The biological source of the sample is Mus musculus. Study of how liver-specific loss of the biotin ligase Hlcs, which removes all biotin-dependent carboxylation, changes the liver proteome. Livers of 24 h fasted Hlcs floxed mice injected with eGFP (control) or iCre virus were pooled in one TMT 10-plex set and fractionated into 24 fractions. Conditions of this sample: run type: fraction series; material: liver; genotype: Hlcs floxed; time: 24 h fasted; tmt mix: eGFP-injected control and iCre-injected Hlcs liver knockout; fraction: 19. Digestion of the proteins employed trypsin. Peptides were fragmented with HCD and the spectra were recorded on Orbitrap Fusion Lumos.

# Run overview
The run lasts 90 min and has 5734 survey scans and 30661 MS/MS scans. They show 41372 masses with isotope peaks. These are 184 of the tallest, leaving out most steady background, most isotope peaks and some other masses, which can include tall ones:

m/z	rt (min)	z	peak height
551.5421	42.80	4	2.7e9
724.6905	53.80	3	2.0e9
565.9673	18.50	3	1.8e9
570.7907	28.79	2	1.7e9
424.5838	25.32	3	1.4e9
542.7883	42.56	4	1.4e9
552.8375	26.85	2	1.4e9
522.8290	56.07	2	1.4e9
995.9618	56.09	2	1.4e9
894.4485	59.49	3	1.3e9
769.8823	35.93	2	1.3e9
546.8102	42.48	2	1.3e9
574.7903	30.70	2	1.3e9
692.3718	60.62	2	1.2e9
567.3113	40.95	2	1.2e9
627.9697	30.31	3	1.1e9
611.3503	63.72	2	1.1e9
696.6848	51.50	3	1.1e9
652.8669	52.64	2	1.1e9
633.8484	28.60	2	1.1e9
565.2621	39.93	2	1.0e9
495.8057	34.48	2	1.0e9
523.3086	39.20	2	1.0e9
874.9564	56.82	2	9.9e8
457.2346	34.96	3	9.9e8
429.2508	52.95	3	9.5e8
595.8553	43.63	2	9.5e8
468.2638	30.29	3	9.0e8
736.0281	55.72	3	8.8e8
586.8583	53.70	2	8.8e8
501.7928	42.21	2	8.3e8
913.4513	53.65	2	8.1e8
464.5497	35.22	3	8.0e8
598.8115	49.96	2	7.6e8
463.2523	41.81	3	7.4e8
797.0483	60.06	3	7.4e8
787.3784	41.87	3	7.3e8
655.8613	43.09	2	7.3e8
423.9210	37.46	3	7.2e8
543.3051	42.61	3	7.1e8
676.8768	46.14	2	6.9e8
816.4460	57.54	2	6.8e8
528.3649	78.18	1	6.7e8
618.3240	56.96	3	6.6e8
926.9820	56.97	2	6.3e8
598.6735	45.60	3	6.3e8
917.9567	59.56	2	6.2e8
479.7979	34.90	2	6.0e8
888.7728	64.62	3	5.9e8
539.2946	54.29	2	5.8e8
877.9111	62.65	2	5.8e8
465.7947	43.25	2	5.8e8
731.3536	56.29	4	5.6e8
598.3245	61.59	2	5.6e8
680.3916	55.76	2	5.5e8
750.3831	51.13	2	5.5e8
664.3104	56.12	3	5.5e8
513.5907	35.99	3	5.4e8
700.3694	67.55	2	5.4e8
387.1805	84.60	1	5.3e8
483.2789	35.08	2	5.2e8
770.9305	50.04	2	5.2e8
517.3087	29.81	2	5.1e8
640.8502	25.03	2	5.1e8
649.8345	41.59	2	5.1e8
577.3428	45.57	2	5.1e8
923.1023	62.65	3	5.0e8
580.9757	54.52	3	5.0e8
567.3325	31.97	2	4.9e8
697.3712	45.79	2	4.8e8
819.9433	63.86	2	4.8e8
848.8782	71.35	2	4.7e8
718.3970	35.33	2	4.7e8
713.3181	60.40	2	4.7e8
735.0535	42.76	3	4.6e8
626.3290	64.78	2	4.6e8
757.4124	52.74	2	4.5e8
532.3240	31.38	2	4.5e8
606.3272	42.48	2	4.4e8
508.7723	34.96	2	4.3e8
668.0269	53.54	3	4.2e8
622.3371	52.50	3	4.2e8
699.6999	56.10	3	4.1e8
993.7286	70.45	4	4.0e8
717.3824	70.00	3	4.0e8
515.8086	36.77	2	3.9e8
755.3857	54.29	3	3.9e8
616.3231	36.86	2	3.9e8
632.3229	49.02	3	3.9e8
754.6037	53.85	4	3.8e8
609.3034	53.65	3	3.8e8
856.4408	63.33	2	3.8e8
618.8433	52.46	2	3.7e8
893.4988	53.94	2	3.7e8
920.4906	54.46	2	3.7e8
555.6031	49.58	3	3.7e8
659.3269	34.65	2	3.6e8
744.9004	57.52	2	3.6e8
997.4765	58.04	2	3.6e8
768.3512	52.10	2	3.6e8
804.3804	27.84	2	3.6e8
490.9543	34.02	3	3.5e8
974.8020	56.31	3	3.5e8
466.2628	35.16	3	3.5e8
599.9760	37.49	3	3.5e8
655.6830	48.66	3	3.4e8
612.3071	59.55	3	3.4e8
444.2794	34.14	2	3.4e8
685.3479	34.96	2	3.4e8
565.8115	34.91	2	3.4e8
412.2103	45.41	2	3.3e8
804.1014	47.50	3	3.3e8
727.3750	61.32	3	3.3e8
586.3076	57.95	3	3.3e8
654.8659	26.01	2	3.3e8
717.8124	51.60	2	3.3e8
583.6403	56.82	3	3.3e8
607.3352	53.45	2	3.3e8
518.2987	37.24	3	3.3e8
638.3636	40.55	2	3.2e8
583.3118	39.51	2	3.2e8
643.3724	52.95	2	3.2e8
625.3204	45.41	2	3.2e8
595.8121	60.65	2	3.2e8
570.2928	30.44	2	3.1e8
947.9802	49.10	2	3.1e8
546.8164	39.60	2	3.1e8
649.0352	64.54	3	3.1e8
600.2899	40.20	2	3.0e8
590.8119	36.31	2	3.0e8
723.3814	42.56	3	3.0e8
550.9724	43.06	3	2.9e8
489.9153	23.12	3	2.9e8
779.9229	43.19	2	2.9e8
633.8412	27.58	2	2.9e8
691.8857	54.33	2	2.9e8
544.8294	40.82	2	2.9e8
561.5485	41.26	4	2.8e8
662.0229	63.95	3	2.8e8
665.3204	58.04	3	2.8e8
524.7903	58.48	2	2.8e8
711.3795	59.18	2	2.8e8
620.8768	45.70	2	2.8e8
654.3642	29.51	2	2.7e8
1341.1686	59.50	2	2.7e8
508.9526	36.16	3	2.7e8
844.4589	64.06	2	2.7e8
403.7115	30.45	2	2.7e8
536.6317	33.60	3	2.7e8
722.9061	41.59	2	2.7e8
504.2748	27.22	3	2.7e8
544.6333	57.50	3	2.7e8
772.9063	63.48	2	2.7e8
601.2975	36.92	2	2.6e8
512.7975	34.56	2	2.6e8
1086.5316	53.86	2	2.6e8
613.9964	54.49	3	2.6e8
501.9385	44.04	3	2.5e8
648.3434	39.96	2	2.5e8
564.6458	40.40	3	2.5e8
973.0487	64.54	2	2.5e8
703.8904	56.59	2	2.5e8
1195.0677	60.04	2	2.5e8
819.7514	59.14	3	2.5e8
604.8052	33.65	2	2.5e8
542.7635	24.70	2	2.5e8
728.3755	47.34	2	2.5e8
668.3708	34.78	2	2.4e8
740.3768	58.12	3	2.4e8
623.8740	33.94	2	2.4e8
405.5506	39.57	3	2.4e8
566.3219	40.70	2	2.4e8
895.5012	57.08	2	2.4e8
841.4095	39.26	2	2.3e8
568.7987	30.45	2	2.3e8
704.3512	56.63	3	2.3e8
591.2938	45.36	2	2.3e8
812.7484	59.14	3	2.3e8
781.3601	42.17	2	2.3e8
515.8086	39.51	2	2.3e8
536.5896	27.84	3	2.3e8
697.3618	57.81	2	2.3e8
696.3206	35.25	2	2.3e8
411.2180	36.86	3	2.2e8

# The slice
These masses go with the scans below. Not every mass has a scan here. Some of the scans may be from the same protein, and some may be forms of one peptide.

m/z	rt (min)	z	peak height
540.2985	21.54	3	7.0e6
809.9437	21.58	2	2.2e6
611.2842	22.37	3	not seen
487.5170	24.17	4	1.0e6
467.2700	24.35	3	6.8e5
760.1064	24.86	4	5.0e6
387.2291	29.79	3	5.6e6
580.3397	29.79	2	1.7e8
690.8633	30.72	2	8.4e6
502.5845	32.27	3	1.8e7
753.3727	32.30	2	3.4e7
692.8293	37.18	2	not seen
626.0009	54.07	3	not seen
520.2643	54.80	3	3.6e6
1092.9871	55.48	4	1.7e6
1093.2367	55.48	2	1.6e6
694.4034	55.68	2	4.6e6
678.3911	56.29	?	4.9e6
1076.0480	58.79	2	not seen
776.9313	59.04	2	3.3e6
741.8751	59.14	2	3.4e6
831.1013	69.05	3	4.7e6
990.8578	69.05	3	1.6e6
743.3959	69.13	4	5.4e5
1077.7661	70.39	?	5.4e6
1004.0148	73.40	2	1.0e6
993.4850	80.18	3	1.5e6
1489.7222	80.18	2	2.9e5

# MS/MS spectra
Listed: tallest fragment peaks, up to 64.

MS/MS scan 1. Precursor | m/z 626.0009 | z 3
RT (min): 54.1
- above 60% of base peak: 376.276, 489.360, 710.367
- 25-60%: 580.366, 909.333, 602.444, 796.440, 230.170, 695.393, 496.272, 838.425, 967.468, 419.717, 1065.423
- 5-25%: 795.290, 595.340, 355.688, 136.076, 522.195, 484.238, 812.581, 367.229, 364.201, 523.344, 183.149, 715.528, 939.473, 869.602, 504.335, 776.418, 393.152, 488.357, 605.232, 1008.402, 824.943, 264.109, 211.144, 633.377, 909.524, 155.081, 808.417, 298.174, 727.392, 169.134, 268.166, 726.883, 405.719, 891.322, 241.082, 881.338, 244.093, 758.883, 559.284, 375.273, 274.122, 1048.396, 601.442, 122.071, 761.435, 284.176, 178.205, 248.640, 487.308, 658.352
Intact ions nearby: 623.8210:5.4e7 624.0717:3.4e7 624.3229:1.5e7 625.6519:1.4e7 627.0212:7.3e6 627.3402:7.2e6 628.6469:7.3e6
Top hit: (tmt)-HEVDQELTDGFK(tmt)
Confidence: 0.99
Source protein: Torsin-1A-interacting protein 1 (Tor1aip1, Q921T2)
Assigned peaks: 376.276 y1, 523.344 y2, 580.366 y3, 695.393 y4, 796.440 y5, 909.524 y6, 367.229 b1, 496.272 b2, 248.640 b2++, 595.340 b3, 298.174 b3++, 710.367 b4, 355.688 b4++, 838.425 b5, 419.717 b5++, 967.468 b6, 484.238 b6++, 939.473 a6, 244.093 internal DQ, 230.170 intact tag

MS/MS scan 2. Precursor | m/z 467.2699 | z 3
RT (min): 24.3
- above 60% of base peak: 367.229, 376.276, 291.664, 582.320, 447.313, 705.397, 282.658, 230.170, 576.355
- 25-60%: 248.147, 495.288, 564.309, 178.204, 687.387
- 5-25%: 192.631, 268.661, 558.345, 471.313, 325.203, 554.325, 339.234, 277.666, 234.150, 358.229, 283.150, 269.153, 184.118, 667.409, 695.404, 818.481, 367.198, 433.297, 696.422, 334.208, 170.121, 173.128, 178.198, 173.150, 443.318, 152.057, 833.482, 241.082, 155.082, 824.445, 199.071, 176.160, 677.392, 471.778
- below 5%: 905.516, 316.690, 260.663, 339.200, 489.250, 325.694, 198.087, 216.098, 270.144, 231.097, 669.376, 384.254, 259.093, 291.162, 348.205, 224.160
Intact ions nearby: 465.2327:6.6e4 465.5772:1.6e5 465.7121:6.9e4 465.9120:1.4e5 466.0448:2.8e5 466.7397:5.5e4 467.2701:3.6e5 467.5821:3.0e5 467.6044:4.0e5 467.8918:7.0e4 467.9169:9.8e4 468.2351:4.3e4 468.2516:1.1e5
Top hit: (tmt)-HQSIEEAK(tmt)
Confidence: 0.99
Source protein: Rho-associated protein kinase 1 (Rock1, P70335)
Assigned peaks: 376.276 y1, 447.313 y2, 224.160 y2++, 576.355 y3, 705.397 y4, 818.481 y5, 905.516 y6, 367.229 b1, 184.118 b1++, 495.288 b2, 248.147 b2++, 582.320 b3, 291.664 b3++, 695.404 b4, 348.205 b4++, 824.445 b5, 558.345 y3-H2O, 687.387 y4-H2O, 564.309 b3-H2O, 282.658 b3-H2O++, 283.150 b3-NH3++, 677.392 b4-H2O, 339.200 b4-H2O++, 339.234 a1, 554.325 a3, 667.409 a4, 198.087 internal QS-H2O, 216.098 internal QS, 231.097 internal EE-CO, 241.082 internal EE-H2O, 259.093 internal EE, 230.170 intact tag

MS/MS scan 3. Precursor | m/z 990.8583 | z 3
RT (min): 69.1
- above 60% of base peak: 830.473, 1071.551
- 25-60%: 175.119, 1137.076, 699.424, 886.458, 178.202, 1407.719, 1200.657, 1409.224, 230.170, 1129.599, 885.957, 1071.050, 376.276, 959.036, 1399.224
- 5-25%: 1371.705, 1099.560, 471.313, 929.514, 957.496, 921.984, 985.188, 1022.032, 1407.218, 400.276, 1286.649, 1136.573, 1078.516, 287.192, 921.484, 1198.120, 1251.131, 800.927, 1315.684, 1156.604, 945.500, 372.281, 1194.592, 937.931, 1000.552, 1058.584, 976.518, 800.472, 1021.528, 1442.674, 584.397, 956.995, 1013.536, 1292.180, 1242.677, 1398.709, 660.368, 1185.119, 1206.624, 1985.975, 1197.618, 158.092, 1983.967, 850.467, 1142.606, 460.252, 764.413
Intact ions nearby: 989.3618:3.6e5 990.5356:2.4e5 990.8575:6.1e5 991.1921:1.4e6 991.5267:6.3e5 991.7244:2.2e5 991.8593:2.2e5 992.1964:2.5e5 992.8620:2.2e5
Top hit: (tmt)-GLALDTEAELERQDAALDGITVAVDR
Confidence: 0.99
Source protein: Synaptosomal-associated protein 47 (Snap47, Q8R570)
Assigned peaks: 175.119 y1, 460.252 y4, 660.368 y6, 830.473 y8, 945.500 y9, 1058.584 y10, 1200.657 y12, 1315.684 y13, 1021.528 y19++, 1136.573 y21++, 287.192 b1, 400.276 b2, 471.313 b3, 584.397 b4, 699.424 b5, 800.472 b6, 929.514 b7, 1000.552 b8, 1129.599 b9, 1242.677 b10, 764.413 b12++, 885.957 b14++, 921.484 b15++, 956.995 b16++, 1013.536 b17++, 1071.050 b18++, 1099.560 b19++, 1206.624 b21++, 158.092 y1-NH3, 1197.618 b21-H2O++, 1198.120 b21-NH3++, 372.281 a2, 985.188 precursor-NH3+++, 230.170 intact tag, 886.458 b14++ M+1, 921.984 b15++ M+1, 1022.032 y19++ M+1

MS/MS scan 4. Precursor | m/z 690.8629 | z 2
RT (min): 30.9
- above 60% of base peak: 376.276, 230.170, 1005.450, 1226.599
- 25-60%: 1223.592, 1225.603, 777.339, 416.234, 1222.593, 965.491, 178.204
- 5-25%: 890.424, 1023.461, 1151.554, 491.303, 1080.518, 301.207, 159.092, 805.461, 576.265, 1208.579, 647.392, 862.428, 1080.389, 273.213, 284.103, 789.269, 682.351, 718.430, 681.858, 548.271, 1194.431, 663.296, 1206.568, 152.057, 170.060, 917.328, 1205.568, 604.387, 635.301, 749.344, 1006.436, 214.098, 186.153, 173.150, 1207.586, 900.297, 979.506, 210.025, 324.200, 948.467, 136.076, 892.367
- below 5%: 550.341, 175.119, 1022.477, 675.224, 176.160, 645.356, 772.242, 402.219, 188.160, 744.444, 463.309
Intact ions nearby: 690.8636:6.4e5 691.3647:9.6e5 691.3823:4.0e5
Top hit: (tmt)-ADC(cam)SNIDK(tmt)
Confidence: 0.99
Source protein: MOB-like protein phocein (Mob4, Q6PEB6)
Assigned peaks: 376.276 y1, 491.303 y2, 604.387 y3, 718.430 y4, 805.461 y5, 965.491 y6, 1080.518 y7, 301.207 b1, 416.234 b2, 576.265 b3, 663.296 b4, 777.339 b5, 890.424 b6, 1005.450 b7, 948.467 y6-NH3, 273.213 a1, 548.271 a3, 635.301 a4, 749.344 a5, 862.428 a6, 681.858 precursor-H2O++, 682.351 precursor-NH3++, 230.170 intact tag

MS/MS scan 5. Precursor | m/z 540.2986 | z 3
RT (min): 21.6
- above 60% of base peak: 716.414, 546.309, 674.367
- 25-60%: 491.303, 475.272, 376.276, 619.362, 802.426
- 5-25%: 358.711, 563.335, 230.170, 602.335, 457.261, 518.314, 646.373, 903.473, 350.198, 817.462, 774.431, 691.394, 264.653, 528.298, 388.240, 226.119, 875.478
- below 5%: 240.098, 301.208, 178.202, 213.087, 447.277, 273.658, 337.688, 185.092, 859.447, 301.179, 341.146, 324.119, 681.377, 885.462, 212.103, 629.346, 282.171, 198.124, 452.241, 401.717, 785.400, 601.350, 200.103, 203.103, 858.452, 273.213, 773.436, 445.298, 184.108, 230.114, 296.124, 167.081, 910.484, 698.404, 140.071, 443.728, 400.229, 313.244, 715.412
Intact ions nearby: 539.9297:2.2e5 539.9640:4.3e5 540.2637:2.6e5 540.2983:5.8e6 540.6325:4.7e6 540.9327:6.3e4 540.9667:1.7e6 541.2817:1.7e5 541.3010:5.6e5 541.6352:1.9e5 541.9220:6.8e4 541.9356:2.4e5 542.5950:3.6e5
Top hit: (tmt)-ASSAQQTPQDK(tmt)
Confidence: 0.99
Source protein: Molybdenum cofactor sulfurase (Mocos, Q14CH1)
Assigned peaks: 376.276 y1, 491.303 y2, 619.362 y3, 716.414 y4, 358.711 y4++, 817.462 y5, 301.208 b1, 388.240 b2, 475.272 b3, 546.309 b4, 674.367 b5, 802.426 b6, 903.473 b7, 601.350 y3-H2O, 602.335 y3-NH3, 301.179 y3-H2O++, 698.404 y4-H2O, 350.198 y4-NH3++, 400.229 y5-H2O++, 457.261 b3-H2O, 528.298 b4-H2O, 785.400 b6-NH3, 885.462 b7-H2O, 273.213 a1, 447.277 a3, 518.314 a4, 646.373 a5, 774.431 a6, 875.478 a7, 198.124 internal PQ-CO, 200.103 internal AQ, 212.103 internal QT-H2O, 226.119 internal PQ, 230.114 internal QT, 341.146 internal PQD, 230.170 intact tag

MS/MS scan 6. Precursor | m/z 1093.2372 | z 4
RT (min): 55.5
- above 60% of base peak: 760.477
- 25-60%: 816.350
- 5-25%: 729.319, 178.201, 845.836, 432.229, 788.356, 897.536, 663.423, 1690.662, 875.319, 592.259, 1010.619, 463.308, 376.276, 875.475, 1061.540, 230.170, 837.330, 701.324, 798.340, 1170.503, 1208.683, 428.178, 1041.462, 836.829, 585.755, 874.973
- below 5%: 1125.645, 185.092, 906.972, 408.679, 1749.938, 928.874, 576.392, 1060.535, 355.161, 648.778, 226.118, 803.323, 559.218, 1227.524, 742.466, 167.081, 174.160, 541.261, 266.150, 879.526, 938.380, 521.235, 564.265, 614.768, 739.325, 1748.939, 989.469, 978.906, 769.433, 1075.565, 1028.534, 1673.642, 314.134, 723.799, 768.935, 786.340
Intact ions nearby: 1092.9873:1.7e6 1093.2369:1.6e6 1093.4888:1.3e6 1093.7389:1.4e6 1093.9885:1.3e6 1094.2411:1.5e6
Top hit: (tmt)-SDC(cam)HSPQEGSC(cam)TDPSVC(cam)N(deam)GSYPDTNIM(ox)DLHPSLSK(tmt) at M+2
Confidence: 0.90
Source protein: Molybdenum cofactor sulfurase (Mocos, Q14CH1)
Assigned peaks: 376.276 y1, 463.308 y2, 576.392 y3, 663.423 y4, 760.477 y5, 897.536 y6, 1010.619 y7, 1125.645 y8, 906.972 y14++, 1060.535 y17++, 432.229 b2, 592.259 b3, 729.319 b4, 816.350 b5, 408.679 b5++, 1041.462 b7, 521.235 b7++, 1170.503 b8, 585.755 b8++, 1227.524 b9, 1690.662 b13, 845.836 b13++, 742.466 y5-H2O, 879.526 y6-H2O, 1208.683 y9-CH4SO, 1748.939 y14-CH4SO, 874.973 y14-CH4SO++, 1028.534 y17-CH4SO++, 798.340 b5-H2O, 648.778 b10-H2O++, 1673.642 b13-NH3, 836.829 b13-H2O++, 837.330 b13-NH3++, 928.874 b15-H2O++, 978.906 b16-NH3++, 564.265 a3, 701.324 a4, 788.356 a5, 167.081 internal SP-H2O, 185.092 internal SP, 226.118 internal PQ, 314.134 internal TDP, 355.161 internal PQE, 428.178 internal PDTN, 541.261 internal PDTNI, 559.218 internal PSVC(cam)N(deam), 230.170 intact tag, 875.475 y14-CH4SO++ M+1, 1749.938 y14-CH4SO M+1

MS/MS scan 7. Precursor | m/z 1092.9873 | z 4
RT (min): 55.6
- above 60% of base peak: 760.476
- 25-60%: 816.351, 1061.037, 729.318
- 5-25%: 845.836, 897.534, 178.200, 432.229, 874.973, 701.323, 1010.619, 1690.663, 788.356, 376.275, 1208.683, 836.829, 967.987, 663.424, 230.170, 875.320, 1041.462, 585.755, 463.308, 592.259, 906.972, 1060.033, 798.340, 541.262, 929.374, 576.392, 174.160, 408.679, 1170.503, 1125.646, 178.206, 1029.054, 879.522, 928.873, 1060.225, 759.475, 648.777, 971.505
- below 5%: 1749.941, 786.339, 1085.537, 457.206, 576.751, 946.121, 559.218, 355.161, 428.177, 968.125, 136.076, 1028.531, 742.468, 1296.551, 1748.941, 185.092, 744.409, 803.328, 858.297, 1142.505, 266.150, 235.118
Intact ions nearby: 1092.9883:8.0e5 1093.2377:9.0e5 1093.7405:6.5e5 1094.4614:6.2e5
Top hit: (tmt)-SDC(cam)HSPQEGSC(cam)TDPSVC(cam)N(deam)GSYPDTNIM(ox)DLHPSLSK(tmt) at M+1
Confidence: 0.85
Source protein: Molybdenum cofactor sulfurase (Mocos, Q14CH1)
Assigned peaks: 376.275 y1, 463.308 y2, 576.392 y3, 663.424 y4, 760.476 y5, 897.534 y6, 1010.619 y7, 1125.646 y8, 906.972 y14++, 432.229 b2, 592.259 b3, 729.318 b4, 816.351 b5, 408.679 b5++, 457.206 b6++, 1041.462 b7, 1170.503 b8, 585.755 b8++, 1690.663 b13, 845.836 b13++, 742.468 y5-H2O, 879.522 y6-H2O, 1208.683 y9-CH4SO, 1748.941 y14-CH4SO, 874.973 y14-CH4SO++, 798.340 b5-H2O, 576.751 b8-H2O++, 1296.551 b10-H2O, 648.777 b10-H2O++, 836.829 b13-H2O++, 928.873 b15-H2O++, 701.323 a4, 788.356 a5, 1142.505 a8, 185.092 internal SP, 235.118 internal HP, 355.161 internal PQE, 428.177 internal PDTN, 541.262 internal PDTNI, 559.218 internal PSVC(cam)N(deam), 136.076 imm. Y, 230.170 intact tag, 929.374 b15-H2O++ M+1, 1749.941 y14-CH4SO M+1

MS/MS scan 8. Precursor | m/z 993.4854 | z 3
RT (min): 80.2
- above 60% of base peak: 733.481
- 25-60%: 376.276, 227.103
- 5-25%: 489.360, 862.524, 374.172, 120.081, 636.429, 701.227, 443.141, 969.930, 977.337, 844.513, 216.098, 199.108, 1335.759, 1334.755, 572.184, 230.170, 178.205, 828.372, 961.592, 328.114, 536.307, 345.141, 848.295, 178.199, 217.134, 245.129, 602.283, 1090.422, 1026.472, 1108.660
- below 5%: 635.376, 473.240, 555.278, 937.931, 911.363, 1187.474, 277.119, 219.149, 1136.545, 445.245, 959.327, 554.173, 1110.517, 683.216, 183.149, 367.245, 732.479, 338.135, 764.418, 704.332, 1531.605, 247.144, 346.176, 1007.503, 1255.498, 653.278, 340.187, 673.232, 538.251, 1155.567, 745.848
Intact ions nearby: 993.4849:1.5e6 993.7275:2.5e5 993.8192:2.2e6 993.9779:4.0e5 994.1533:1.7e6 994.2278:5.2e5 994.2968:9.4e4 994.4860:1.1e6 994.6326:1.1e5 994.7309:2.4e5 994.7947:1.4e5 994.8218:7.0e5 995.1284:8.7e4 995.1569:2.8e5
Top hit: SQEPLPDDDEEFELPEFVEPFLK(tmt)
Confidence: 0.99
Source protein: Pre-mRNA-processing-splicing factor 8 (Prpf8, Q99PV0)
Assigned peaks: 376.276 y1, 489.360 y2, 636.429 y3, 733.481 y4, 367.245 y4++, 862.524 y5, 961.592 y6, 1108.660 y7, 1334.755 y9, 216.098 b2, 345.141 b3, 555.278 b5, 1255.498 b11, 1531.605 b13, 844.513 y5-H2O, 328.114 b3-NH3, 538.251 b5-NH3, 199.108 internal EP-CO, 217.134 internal PF-CO, 219.149 internal FV-CO, 227.103 internal EP, 245.129 internal PF, 247.144 internal FV, 277.119 internal EF, 340.187 internal EPL, 374.172 internal PEF, 443.141 internal PDDD, 473.240 internal PEFV, 572.184 internal PDDDE, 602.283 internal PEFVE, 653.278 internal PLPDDD, 701.227 internal PDDDEE, 120.081 imm. F, 230.170 intact tag, 1335.759 y9 M+1

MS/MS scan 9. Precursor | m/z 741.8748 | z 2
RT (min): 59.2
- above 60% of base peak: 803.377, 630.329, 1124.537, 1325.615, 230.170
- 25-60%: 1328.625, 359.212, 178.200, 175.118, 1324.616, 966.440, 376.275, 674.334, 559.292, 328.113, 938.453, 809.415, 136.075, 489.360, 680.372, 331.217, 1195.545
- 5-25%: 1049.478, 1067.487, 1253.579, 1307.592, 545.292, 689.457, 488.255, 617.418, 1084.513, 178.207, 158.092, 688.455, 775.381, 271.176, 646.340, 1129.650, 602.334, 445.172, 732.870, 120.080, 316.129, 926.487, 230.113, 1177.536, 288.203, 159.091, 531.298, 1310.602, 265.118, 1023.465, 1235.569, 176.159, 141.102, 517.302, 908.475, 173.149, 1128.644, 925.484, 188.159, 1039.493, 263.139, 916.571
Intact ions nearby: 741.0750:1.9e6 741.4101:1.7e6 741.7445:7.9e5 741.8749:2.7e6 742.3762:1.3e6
Top hit: (tmt)-EWEEYTQIR
Confidence: 0.99
Source protein: Actin-histidine N-methyltransferase (Setd3, Q91WC0)
Assigned peaks: 175.118 y1, 288.203 y2, 680.372 y5, 809.415 y6, 938.453 y7, 1124.537 y8, 359.212 b1, 545.292 b2, 674.334 b3, 803.377 b4, 966.440 b5, 1067.487 b6, 1195.545 b7, 158.092 y1-NH3, 271.176 y2-NH3, 1049.478 b6-H2O, 1177.536 b7-H2O, 331.217 a1, 646.340 a3, 775.381 a4, 1039.493 a6, 732.870 precursor-H2O++, 230.113 internal TQ, 265.118 internal YT, 316.129 internal WE, 445.172 internal WEE, 136.075 imm. Y, 159.091 imm. W, 230.170 intact tag
Probable second peptide in the scan: (tmt)-EEAAPPTPAPDDLAQLK(tmt)/3 at m/z 741.08, with 376.275 y1, 488.255 b2, 489.360 y2, 559.292 b3, 617.418 y3, 630.329 b4, 688.455 y4, 916.571 y6, 925.484 b7, 1128.644 y8

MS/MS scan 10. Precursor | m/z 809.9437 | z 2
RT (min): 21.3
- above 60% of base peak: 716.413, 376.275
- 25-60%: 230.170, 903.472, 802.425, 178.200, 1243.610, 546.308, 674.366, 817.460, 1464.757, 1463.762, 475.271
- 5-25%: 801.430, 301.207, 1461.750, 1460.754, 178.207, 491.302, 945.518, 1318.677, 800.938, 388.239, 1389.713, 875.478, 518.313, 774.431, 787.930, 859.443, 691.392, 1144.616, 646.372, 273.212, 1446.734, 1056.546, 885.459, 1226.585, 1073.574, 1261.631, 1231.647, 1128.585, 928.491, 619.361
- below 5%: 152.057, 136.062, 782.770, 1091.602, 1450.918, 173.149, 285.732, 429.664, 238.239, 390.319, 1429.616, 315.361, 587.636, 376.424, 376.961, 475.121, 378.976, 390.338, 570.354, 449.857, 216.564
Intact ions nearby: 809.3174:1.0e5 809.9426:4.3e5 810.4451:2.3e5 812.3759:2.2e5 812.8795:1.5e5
Same neutral mass as scan 5, in a different charge state and at about the same time. Shared peaks include scan 5's b5, b6, b7, y1, y2, y3, y4 and y5.
Top hit: (tmt)-ASSAQQTPQDK(tmt)
Confidence: 0.99
Source protein: Molybdenum cofactor sulfurase (Mocos, Q14CH1)
Assigned peaks: 376.275 y1, 491.302 y2, 619.361 y3, 716.413 y4, 817.460 y5, 945.518 y6, 1073.574 y7, 1144.616 y8, 1231.647 y9, 1318.677 y10, 301.207 b1, 388.239 b2, 475.271 b3, 546.308 b4, 674.366 b5, 802.425 b6, 903.472 b7, 1128.585 b9, 1243.610 b10, 928.491 y6-NH3, 1056.546 y7-NH3, 885.459 b7-H2O, 1226.585 b10-NH3, 273.212 a1, 518.313 a4, 646.372 a5, 774.431 a6, 875.478 a7, 800.938 precursor-H2O++, 801.430 precursor-NH3++, 230.170 intact tag

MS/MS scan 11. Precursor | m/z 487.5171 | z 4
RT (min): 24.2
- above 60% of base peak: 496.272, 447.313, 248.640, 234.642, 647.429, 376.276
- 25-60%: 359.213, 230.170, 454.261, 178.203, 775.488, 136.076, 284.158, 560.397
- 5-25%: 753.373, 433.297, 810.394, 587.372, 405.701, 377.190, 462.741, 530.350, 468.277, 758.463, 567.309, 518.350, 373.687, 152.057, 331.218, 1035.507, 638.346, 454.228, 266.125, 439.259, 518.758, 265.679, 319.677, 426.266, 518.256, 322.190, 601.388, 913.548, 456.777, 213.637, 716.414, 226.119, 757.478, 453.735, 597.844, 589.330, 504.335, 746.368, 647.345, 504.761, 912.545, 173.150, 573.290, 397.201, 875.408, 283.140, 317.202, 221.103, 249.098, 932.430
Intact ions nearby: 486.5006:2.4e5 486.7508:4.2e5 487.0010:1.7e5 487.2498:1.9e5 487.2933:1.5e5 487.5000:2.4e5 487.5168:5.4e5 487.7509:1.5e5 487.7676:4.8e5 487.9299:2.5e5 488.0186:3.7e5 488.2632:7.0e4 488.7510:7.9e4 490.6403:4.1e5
Top hit: (tmt)-EHAADGPQHQSLAK(tmt)
Confidence: 0.99
Source protein: A-kinase anchor protein 12 (Akap12, Q9WTQ5)
Assigned peaks: 376.276 y1, 447.313 y2, 560.397 y3, 647.429 y4, 775.488 y5, 912.545 y6, 456.777 y6++, 597.844 y9++, 359.213 b1, 496.272 b2, 248.640 b2++, 567.309 b3, 284.158 b3++, 638.346 b4, 319.677 b4++, 753.373 b5, 377.190 b5++, 810.394 b6, 405.701 b6++, 454.228 b7++, 1035.507 b8, 518.256 b8++, 757.478 y5-H2O, 758.463 y5-NH3, 589.330 y9-NH3++, 331.218 a1, 468.277 a2, 226.119 internal PQ, 266.125 internal QH, 283.140 internal GPQ, 230.170 intact tag, 518.758 b8++ M+1
Probable second peptide in the scan: (tmt)-SHYEEGPGK(tmt)/3 at m/z 487.93, with 433.297 y2, 454.261 b2, 530.350 y3, 587.372 y4, 716.414 y5, 746.368 b4, 875.408 b5, 932.430 b6

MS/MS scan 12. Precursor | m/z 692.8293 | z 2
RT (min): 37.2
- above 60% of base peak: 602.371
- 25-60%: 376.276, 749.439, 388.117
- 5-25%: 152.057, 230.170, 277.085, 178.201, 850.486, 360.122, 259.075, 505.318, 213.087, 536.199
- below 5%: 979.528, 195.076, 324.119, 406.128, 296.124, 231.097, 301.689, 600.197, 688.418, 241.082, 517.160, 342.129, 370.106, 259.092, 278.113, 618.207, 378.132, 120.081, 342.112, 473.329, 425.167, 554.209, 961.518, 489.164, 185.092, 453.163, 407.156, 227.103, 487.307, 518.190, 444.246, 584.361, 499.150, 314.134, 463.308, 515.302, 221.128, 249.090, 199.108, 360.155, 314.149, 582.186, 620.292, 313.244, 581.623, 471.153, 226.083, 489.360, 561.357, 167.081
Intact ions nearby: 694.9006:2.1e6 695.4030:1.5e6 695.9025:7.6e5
Top hit: EEM(ox)ETFPEK(tmt)
Confidence: 0.99
Source protein: Proteasome assembly chaperone 4 (Psmg4, P0C7N9)
Assigned peaks: 376.276 y1, 505.318 y2, 602.371 y3, 749.439 y4, 850.486 y5, 979.528 y6, 259.092 b2, 406.128 b3, 487.307 y2-H2O, 584.361 y3-H2O, 961.518 y6-H2O, 241.082 b2-H2O, 342.129 b3-CH4SO, 388.117 b3-H2O, 517.160 b4-H2O, 618.207 b5-H2O, 231.097 a2, 378.132 a3, 199.108 internal PE-CO, 227.103 internal PE, 249.090 internal EM(ox)-CO, 259.075 internal EM(ox)-H2O, 277.085 internal EM(ox), 120.081 imm. F, 230.170 intact tag

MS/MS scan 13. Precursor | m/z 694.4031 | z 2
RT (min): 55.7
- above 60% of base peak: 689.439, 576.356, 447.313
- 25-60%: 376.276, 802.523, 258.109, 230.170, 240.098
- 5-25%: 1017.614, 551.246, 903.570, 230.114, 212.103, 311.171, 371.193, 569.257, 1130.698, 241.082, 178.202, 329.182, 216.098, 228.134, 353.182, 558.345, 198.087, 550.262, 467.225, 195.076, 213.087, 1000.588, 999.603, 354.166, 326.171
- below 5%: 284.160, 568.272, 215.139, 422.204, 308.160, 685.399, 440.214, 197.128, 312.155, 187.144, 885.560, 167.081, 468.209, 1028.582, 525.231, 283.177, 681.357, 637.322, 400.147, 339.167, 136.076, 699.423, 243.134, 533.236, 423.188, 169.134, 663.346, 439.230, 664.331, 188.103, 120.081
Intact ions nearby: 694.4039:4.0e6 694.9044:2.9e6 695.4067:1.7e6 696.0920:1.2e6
Top hit: QEINTLLEAK(tmt)
Confidence: 0.99
Source protein: Rho-associated protein kinase 1 (Rock1, P70335)
Assigned peaks: 376.276 y1, 447.313 y2, 576.356 y3, 689.439 y4, 802.523 y5, 903.570 y6, 1017.614 y7, 1130.698 y8, 258.109 b2, 371.193 b3, 558.345 y3-H2O, 885.560 y6-H2O, 999.603 y7-H2O, 1000.588 y7-NH3, 240.098 b2-H2O, 241.082 b2-NH3, 353.182 b3-H2O, 354.166 b3-NH3, 467.225 b4-H2O, 468.209 b4-NH3, 568.272 b5-H2O, 569.257 b5-NH3, 681.357 b6-H2O, 230.114 a2, 685.399 precursor-H2O++, 187.144 internal TL-CO, 188.103 internal NT-CO, 197.128 internal TL-H2O, 198.087 internal NT-H2O, 215.139 internal TL, 216.098 internal NT, 228.134 internal IN, 243.134 internal EI, 311.171 internal INT-H2O, 329.182 internal INT, 230.170 intact tag

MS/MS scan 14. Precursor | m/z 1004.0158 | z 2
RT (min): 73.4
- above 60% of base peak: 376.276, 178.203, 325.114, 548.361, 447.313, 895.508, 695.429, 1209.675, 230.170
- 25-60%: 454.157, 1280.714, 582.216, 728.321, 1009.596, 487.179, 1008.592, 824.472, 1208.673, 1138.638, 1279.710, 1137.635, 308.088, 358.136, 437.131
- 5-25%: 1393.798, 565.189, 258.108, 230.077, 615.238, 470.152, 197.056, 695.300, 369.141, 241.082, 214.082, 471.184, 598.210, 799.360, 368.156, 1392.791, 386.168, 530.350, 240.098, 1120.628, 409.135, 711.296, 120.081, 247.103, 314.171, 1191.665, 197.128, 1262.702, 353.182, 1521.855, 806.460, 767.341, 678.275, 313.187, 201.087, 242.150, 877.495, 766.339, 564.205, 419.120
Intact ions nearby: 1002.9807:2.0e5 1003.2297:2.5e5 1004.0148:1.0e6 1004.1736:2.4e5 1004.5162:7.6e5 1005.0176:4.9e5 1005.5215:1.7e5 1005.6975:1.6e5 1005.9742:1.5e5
Top hit: unassigned

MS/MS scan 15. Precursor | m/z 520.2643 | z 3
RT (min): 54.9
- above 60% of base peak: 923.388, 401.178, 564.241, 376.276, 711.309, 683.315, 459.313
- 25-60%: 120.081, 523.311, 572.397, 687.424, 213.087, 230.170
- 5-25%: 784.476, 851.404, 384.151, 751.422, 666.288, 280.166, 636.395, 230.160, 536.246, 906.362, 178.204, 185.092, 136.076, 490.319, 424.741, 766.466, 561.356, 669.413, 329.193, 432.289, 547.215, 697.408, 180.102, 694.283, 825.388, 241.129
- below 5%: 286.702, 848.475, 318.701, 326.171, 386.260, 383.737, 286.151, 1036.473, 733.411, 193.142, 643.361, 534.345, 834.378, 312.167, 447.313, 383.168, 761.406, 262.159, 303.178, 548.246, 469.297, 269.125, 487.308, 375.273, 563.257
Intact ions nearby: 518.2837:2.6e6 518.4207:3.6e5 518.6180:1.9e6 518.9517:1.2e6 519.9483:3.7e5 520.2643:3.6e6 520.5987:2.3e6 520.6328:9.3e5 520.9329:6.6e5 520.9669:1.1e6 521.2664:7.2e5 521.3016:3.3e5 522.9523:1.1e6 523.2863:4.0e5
Top hit: REDYFPDLM(ox)K(tmt)
Confidence: 0.99
Source protein: Actin-histidine N-methyltransferase (Setd3, Q91WC0)
Assigned peaks: 376.276 y1, 523.311 y2, 262.159 y2++, 636.395 y3, 318.701 y3++, 751.422 y4, 848.475 y5, 424.741 y5++, 286.151 b2, 401.178 b3, 564.241 b4, 711.309 b5, 923.388 b7, 1036.473 b8, 459.313 y2-CH4SO, 230.160 y2-CH4SO++, 572.397 y3-CH4SO, 286.702 y3-CH4SO++, 687.424 y4-CH4SO, 733.411 y4-H2O, 784.476 y5-CH4SO, 269.125 b2-NH3, 383.168 b3-H2O, 384.151 b3-NH3, 547.215 b4-NH3, 694.283 b5-NH3, 906.362 b7-NH3, 536.246 a4, 683.315 a5, 185.092 internal PD-CO, 213.087 internal PD, 326.171 internal PDL, 120.081 imm. F, 136.076 imm. Y, 230.170 intact tag

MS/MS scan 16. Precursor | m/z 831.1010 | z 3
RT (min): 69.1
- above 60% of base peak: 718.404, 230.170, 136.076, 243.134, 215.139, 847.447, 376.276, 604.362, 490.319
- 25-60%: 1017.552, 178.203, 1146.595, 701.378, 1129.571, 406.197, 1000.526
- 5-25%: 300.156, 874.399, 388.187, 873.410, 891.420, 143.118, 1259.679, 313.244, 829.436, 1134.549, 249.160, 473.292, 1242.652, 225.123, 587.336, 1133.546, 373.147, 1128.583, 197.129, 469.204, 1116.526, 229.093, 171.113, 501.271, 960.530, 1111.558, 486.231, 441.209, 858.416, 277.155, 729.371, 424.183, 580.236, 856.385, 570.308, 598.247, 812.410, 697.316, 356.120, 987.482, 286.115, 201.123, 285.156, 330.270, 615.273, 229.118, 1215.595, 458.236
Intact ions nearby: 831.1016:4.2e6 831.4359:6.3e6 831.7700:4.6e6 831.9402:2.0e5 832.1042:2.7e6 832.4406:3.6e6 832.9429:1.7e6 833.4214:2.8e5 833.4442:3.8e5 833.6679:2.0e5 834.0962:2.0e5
Top hit: ELYLSNNGIEVIEGLENNNK(tmt)
Confidence: 0.99
Source protein: Protein phosphatase 1 regulatory subunit 7 (Ppp1r7, Q3UM45)
Assigned peaks: 376.276 y1, 490.319 y2, 604.362 y3, 718.404 y4, 847.447 y5, 960.530 y6, 1017.552 y7, 1146.595 y8, 1259.679 y9, 243.134 b2, 406.197 b3, 891.420 b8, 1133.546 b10, 473.292 y2-NH3, 587.336 y3-NH3, 701.378 y4-NH3, 1000.526 y7-NH3, 1128.583 y8-H2O, 1129.571 y8-NH3, 1242.652 y9-NH3, 225.123 b2-H2O, 388.187 b3-H2O, 501.271 b4-H2O, 873.410 b8-H2O, 874.399 b8-NH3, 987.482 b9-NH3, 1116.526 b10-NH3, 1215.595 b11-NH3, 215.139 a2, 143.118 internal GI-CO, 171.113 internal GI, 201.123 internal LS, 229.093 internal NN, 229.118 internal EV, 249.160 internal LY-CO, 277.155 internal LY, 285.156 internal NGI, 286.115 internal NNG, 300.156 internal GIE, 373.147 internal SNNG, 136.076 imm. Y, 230.170 intact tag, 1134.549 b10 M+1

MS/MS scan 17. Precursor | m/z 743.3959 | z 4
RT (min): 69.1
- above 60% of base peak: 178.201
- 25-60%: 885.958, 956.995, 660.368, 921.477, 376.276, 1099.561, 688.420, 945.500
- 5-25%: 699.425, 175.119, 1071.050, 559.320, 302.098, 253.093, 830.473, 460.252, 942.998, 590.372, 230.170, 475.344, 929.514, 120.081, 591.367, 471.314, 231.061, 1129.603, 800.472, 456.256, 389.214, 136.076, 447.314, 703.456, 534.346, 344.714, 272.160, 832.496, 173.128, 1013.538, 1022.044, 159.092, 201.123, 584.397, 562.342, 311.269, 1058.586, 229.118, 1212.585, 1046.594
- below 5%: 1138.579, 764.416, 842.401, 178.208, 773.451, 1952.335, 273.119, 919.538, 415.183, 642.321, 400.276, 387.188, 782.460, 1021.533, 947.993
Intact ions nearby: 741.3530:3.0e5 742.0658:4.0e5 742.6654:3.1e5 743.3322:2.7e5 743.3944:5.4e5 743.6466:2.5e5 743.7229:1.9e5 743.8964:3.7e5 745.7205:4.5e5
Same neutral mass as scan 3, in a different charge state and at about the same time. The peaks in common include that scan's b19++, y1, y4, y6, y8, y9, y10 and y19++.
Top hit: (tmt)-GLALDTEAELERQDAALDGITVAVDR
Confidence: 0.99
Source protein: Synaptosomal-associated protein 47 (Snap47, Q8R570)
Assigned peaks: 175.119 y1, 389.214 y3, 460.252 y4, 559.320 y5, 660.368 y6, 773.451 y7, 830.473 y8, 945.500 y9, 1058.586 y10, 1021.533 y19++, 400.276 b2, 471.314 b3, 584.397 b4, 699.425 b5, 800.472 b6, 929.514 b7, 1129.603 b9, 764.416 b12++, 885.958 b14++, 921.477 b15++, 956.995 b16++, 1013.538 b17++, 1071.050 b18++, 1099.561 b19++, 273.119 y2-NH3, 782.460 b6-H2O, 947.993 b16-H2O++, 173.128 internal TV-CO, 201.123 internal TV, 229.118 internal LD, 272.160 internal GIT, 387.188 internal DGIT, 230.170 intact tag

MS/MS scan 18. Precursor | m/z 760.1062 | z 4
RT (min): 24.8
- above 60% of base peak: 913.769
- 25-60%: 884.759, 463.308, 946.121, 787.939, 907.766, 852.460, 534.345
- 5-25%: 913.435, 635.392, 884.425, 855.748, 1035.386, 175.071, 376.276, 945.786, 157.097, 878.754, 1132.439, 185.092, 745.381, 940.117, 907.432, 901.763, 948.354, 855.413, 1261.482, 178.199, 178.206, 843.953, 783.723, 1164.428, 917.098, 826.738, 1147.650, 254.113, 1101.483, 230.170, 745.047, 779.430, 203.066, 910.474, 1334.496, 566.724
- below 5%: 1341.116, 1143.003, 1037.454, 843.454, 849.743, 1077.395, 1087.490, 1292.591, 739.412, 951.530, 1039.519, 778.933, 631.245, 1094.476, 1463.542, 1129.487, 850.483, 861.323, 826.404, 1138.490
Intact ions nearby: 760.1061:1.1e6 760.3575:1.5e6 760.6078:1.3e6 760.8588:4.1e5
Top hit: DSPSSSEDREEDEPSSRPVTSQTASK(tmt)
Confidence: 0.99
Source protein: Torsin-1A-interacting protein 1 (Tor1aip1, Q921T2)
Assigned peaks: 376.276 y1, 463.308 y2, 534.345 y3, 635.392 y4, 850.483 y6, 951.530 y7, 1147.650 y9, 739.412 y12++, 787.939 y13++, 852.460 y14++, 745.047 y18+++, 826.404 y20+++, 855.413 y21+++, 884.425 y22+++, 913.435 y23+++, 945.786 y24+++, 203.066 b2, 1334.496 b12, 1463.542 b13, 1094.476 b20++, 778.933 y13-H2O++, 779.430 y13-NH3++, 843.454 y14-H2O++, 843.953 y14-NH3++, 175.071 a2, 157.097 internal SP-CO, 185.092 internal SP, 230.170 intact tag, 745.381 y18+++ M+1, 826.738 y20+++ M+1, 855.748 y21+++ M+1, 884.759 y22+++ M+1

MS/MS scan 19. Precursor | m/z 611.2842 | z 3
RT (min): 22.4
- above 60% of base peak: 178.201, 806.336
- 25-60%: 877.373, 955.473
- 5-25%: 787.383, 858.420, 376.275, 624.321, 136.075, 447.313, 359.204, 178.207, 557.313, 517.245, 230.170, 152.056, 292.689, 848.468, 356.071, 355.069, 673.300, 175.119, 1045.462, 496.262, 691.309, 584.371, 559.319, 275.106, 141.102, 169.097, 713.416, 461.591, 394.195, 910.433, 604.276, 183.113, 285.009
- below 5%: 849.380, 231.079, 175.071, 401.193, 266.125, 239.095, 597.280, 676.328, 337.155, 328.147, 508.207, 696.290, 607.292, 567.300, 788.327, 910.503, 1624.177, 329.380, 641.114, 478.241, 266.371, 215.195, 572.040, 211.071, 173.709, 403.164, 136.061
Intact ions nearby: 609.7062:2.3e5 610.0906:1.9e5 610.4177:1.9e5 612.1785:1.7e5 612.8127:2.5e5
Top hit: (tmt)-N(deam)GDSSDAPAYGAHPSR
Confidence: 0.95
Source protein: Torsin-1A-interacting protein 1 (Tor1aip1, Q921T2)
Assigned peaks: 175.119 y1, 359.204 y3, 496.262 y4, 567.300 y5, 624.321 y6, 787.383 y7, 394.195 y7++, 858.420 y8, 955.473 y9, 478.241 y9++, 517.245 b3, 604.276 b4, 691.309 b5, 806.336 b6, 877.373 b7, 1045.462 b9, 607.292 y6-NH3, 673.300 b5-H2O, 788.327 b6-H2O, 849.380 a7, 141.102 internal AP-CO, 169.097 internal AP, 175.071 internal SS, 266.125 internal GAH, 597.280 internal PAYGAH, 136.075 imm. Y, 230.170 intact tag

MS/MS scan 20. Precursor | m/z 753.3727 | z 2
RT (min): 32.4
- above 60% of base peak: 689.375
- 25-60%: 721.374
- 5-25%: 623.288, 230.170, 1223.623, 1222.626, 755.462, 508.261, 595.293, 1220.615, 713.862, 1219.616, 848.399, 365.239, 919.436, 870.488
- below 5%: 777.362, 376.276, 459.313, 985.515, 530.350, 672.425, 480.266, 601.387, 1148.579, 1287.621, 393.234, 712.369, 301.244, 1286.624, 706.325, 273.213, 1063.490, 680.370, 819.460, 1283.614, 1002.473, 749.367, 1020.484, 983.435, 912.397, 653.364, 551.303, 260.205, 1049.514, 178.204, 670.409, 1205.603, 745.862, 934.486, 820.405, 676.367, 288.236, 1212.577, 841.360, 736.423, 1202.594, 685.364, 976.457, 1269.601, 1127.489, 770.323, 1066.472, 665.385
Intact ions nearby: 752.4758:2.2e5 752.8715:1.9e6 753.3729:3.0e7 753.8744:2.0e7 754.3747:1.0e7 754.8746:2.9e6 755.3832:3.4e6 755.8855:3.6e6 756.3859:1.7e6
Top hit: (tmt)-YDDM(ox)AAAM(ox)K(tmt)
Confidence: 0.99
Source protein: 14-3-3 protein beta/alpha (Ywhab, Q9CQV8) (or a close relative)
Assigned peaks: 376.276 y1, 665.385 y4, 736.423 y5, 393.234 b1, 508.261 b2, 623.288 b3, 770.323 b4, 841.360 b5, 912.397 b6, 983.435 b7, 459.313 y2-CH4SO, 530.350 y3-CH4SO, 601.387 y4-CH4SO, 672.425 y5-CH4SO, 819.460 y6-CH4SO, 934.486 y7-CH4SO, 1049.514 y8-CH4SO, 706.325 b4-CH4SO, 777.362 b5-CH4SO, 848.399 b6-CH4SO, 919.436 b7-CH4SO, 1066.472 b8-CH4SO, 365.239 a1, 480.266 a2, 595.293 a3, 721.374 precursor-CH4SO++, 230.170 intact tag

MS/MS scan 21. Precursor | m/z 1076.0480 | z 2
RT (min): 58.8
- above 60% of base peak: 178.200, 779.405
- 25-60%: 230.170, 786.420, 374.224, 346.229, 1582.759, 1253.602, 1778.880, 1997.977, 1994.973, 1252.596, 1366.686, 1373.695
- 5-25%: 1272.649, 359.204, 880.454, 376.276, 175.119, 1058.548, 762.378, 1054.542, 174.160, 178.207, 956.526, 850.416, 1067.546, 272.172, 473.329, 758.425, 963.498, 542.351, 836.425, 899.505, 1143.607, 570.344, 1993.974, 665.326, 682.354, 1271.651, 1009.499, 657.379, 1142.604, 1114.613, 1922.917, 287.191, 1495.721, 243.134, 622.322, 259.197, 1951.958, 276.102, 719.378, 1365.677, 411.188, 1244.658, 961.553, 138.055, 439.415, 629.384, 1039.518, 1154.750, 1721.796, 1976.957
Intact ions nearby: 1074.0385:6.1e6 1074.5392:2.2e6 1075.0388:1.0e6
Top hit: (tmt)-GSPVSEIGWETPPPESPR
Confidence: 0.99
Source protein: Beta-1-syntrophin (Sntb1, Q99L88)
Assigned peaks: 175.119 y1, 272.172 y2, 359.204 y3, 682.354 y6, 779.405 y7, 880.454 y8, 1009.499 y9, 1252.596 y11, 1365.677 y12, 287.191 b1, 374.224 b2, 570.344 b4, 657.379 b5, 786.420 b6, 899.505 b7, 956.526 b8, 1142.604 b9, 1271.651 b10, 665.326 y6-NH3, 762.378 y7-NH3, 259.197 a1, 346.229 a2, 542.351 a4, 629.384 a5, 758.425 a6, 1114.613 a9, 1067.546 precursor-NH3++, 243.134 internal EI, 411.188 internal PPES, 230.170 intact tag, 1143.607 b9 M+1, 1253.602 y11 M+1

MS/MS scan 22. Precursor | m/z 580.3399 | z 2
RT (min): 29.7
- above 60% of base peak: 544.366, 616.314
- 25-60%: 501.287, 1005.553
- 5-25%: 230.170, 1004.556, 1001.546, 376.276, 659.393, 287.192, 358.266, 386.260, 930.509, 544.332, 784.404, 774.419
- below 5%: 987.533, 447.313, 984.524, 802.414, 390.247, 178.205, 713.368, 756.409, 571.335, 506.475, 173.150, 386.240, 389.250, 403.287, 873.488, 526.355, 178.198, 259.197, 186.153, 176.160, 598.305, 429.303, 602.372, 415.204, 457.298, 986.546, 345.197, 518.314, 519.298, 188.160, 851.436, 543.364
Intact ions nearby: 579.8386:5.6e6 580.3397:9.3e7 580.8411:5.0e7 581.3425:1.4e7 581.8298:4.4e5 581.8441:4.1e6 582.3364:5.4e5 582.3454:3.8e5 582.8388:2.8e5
Top hit: (tmt)-GVDDPAK(tmt)
Confidence: 0.99
Source protein: Carboxylesterase 1C (Ces1c, P23953)
Assigned peaks: 376.276 y1, 447.313 y2, 544.366 y3, 659.393 y4, 774.419 y5, 873.488 y6, 287.192 b1, 386.260 b2, 501.287 b3, 616.314 b4, 713.368 b5, 784.404 b6, 429.303 y2-H2O, 526.355 y3-H2O, 756.409 y5-H2O, 598.305 b4-H2O, 259.197 a1, 358.266 a2, 571.335 precursor-H2O++, 230.170 intact tag

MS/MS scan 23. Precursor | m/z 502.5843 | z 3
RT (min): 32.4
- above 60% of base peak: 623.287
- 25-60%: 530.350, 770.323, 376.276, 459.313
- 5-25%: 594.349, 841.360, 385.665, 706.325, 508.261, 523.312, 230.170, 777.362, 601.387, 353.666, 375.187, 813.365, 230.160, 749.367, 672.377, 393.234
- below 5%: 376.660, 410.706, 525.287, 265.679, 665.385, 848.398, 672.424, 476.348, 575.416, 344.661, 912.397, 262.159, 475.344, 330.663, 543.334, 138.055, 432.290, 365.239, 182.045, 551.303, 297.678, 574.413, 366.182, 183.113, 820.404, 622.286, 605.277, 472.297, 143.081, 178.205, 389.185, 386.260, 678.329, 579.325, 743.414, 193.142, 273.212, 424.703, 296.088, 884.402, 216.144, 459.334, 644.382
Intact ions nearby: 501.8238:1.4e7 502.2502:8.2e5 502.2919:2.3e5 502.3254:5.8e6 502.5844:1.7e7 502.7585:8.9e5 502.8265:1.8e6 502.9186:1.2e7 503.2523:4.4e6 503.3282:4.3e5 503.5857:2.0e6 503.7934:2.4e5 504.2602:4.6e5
Same neutral mass as scan 20, in a different charge state and at about the same time. Recurring here: that scan's b1, b2, b3, b4, b5, b6, y1 and y4.
Top hit: (tmt)-YDDM(ox)AAAM(ox)K(tmt)
Confidence: 0.99
Source protein: 14-3-3 protein beta/alpha (Ywhab, Q9CQV8) (or a close relative)
Assigned peaks: 376.276 y1, 523.312 y2, 262.159 y2++, 594.349 y3, 297.678 y3++, 665.385 y4, 393.234 b1, 508.261 b2, 623.287 b3, 770.323 b4, 841.360 b5, 912.397 b6, 459.313 y2-CH4SO, 230.160 y2-CH4SO++, 530.350 y3-CH4SO, 265.679 y3-CH4SO++, 601.387 y4-CH4SO, 672.424 y5-CH4SO, 605.277 b3-H2O, 706.325 b4-CH4SO, 777.362 b5-CH4SO, 848.398 b6-CH4SO, 365.239 a1, 813.365 a5, 884.402 a6, 143.081 internal AA, 230.170 intact tag

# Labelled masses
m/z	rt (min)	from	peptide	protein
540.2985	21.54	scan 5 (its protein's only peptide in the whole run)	(tmt)-ASSAQQTPQDK(tmt)	Mocos (rests on one peptide)
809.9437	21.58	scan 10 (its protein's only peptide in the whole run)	(tmt)-ASSAQQTPQDK(tmt)	Mocos (rests on one peptide)
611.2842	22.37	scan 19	(tmt)-N(deam)GDSSDAPAYGAHPSR	Tor1aip1
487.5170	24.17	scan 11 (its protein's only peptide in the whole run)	(tmt)-EHAADGPQHQSLAK(tmt)	Akap12 (rests on one peptide)
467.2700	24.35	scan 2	(tmt)-HQSIEEAK(tmt)	Rock1
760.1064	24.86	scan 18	DSPSSSEDREEDEPSSRPVTSQTASK(tmt)	Tor1aip1
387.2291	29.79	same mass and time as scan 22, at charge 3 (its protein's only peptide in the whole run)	(tmt)-GVDDPAK(tmt)	Ces1c (rests on one peptide)
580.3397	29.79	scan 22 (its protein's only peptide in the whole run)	(tmt)-GVDDPAK(tmt)	Ces1c (rests on one peptide)
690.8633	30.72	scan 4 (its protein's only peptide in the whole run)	(tmt)-ADC(cam)SNIDK(tmt)	Mob4 (rests on one peptide)
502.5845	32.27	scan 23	(tmt)-YDDM(ox)AAAM(ox)K(tmt)	Ywhab (or a close relative)
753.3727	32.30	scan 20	(tmt)-YDDM(ox)AAAM(ox)K(tmt)	Ywhab (or a close relative)
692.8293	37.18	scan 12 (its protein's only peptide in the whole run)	EEM(ox)ETFPEK(tmt)	Psmg4 (rests on one peptide)
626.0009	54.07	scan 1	(tmt)-HEVDQELTDGFK(tmt)	Tor1aip1
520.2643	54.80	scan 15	REDYFPDLM(ox)K(tmt)	Setd3
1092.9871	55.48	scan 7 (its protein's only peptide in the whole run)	(tmt)-SDC(cam)HSPQEGSC(cam)TDPSVC(cam)N(deam)GSYPDTNIM(ox)DLHPSLSK(tmt) at M+1	Mocos (rests on one peptide)
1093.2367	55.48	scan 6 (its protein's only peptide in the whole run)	(tmt)-SDC(cam)HSPQEGSC(cam)TDPSVC(cam)N(deam)GSYPDTNIM(ox)DLHPSLSK(tmt) at M+2	Mocos (rests on one peptide)
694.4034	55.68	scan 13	QEINTLLEAK(tmt)	Rock1
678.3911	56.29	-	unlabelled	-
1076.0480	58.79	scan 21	(tmt)-GSPVSEIGWETPPPESPR	Sntb1
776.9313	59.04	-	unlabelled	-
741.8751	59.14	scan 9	(tmt)-EWEEYTQIR	Setd3
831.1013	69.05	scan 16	ELYLSNNGIEVIEGLENNNK(tmt)	Ppp1r7
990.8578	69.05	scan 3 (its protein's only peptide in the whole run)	(tmt)-GLALDTEAELERQDAALDGITVAVDR	Snap47 (rests on one peptide)
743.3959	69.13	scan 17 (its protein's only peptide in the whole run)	(tmt)-GLALDTEAELERQDAALDGITVAVDR	Snap47 (rests on one peptide)
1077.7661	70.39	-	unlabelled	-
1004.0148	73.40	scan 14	unlabelled	-
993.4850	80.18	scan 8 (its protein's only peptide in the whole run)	SQEPLPDDDEEFELPEFVEPFLK(tmt)	Prpf8 (rests on one peptide)
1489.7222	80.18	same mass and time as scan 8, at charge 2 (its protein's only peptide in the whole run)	SQEPLPDDDEEFELPEFVEPFLK(tmt)	Prpf8 (rests on one peptide)

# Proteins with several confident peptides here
- Scans 1, 18 and 19: 3 peptides of Torsin-1A-interacting protein 1 (Tor1aip1, Q921T2). These scans cover residues 36-51, 150-175 and 471-482 of its 595 residues.
- Scans 2 and 13: 2 peptides of Rho-associated protein kinase 1 (Rock1, P70335). These scans cover residues 702-709 and 809-818 of its 1354 residues.
- Scans 5, 6, 7 and 10: 2 peptides of Molybdenum cofactor sulfurase (Mocos, Q14CH1). These scans cover residues 513-558 of its 862 residues.
- Scans 9 and 15: 2 peptides of Actin-histidine N-methyltransferase (Setd3, Q91WC0). These scans cover residues 46-54 and 75-84 of its 594 residues.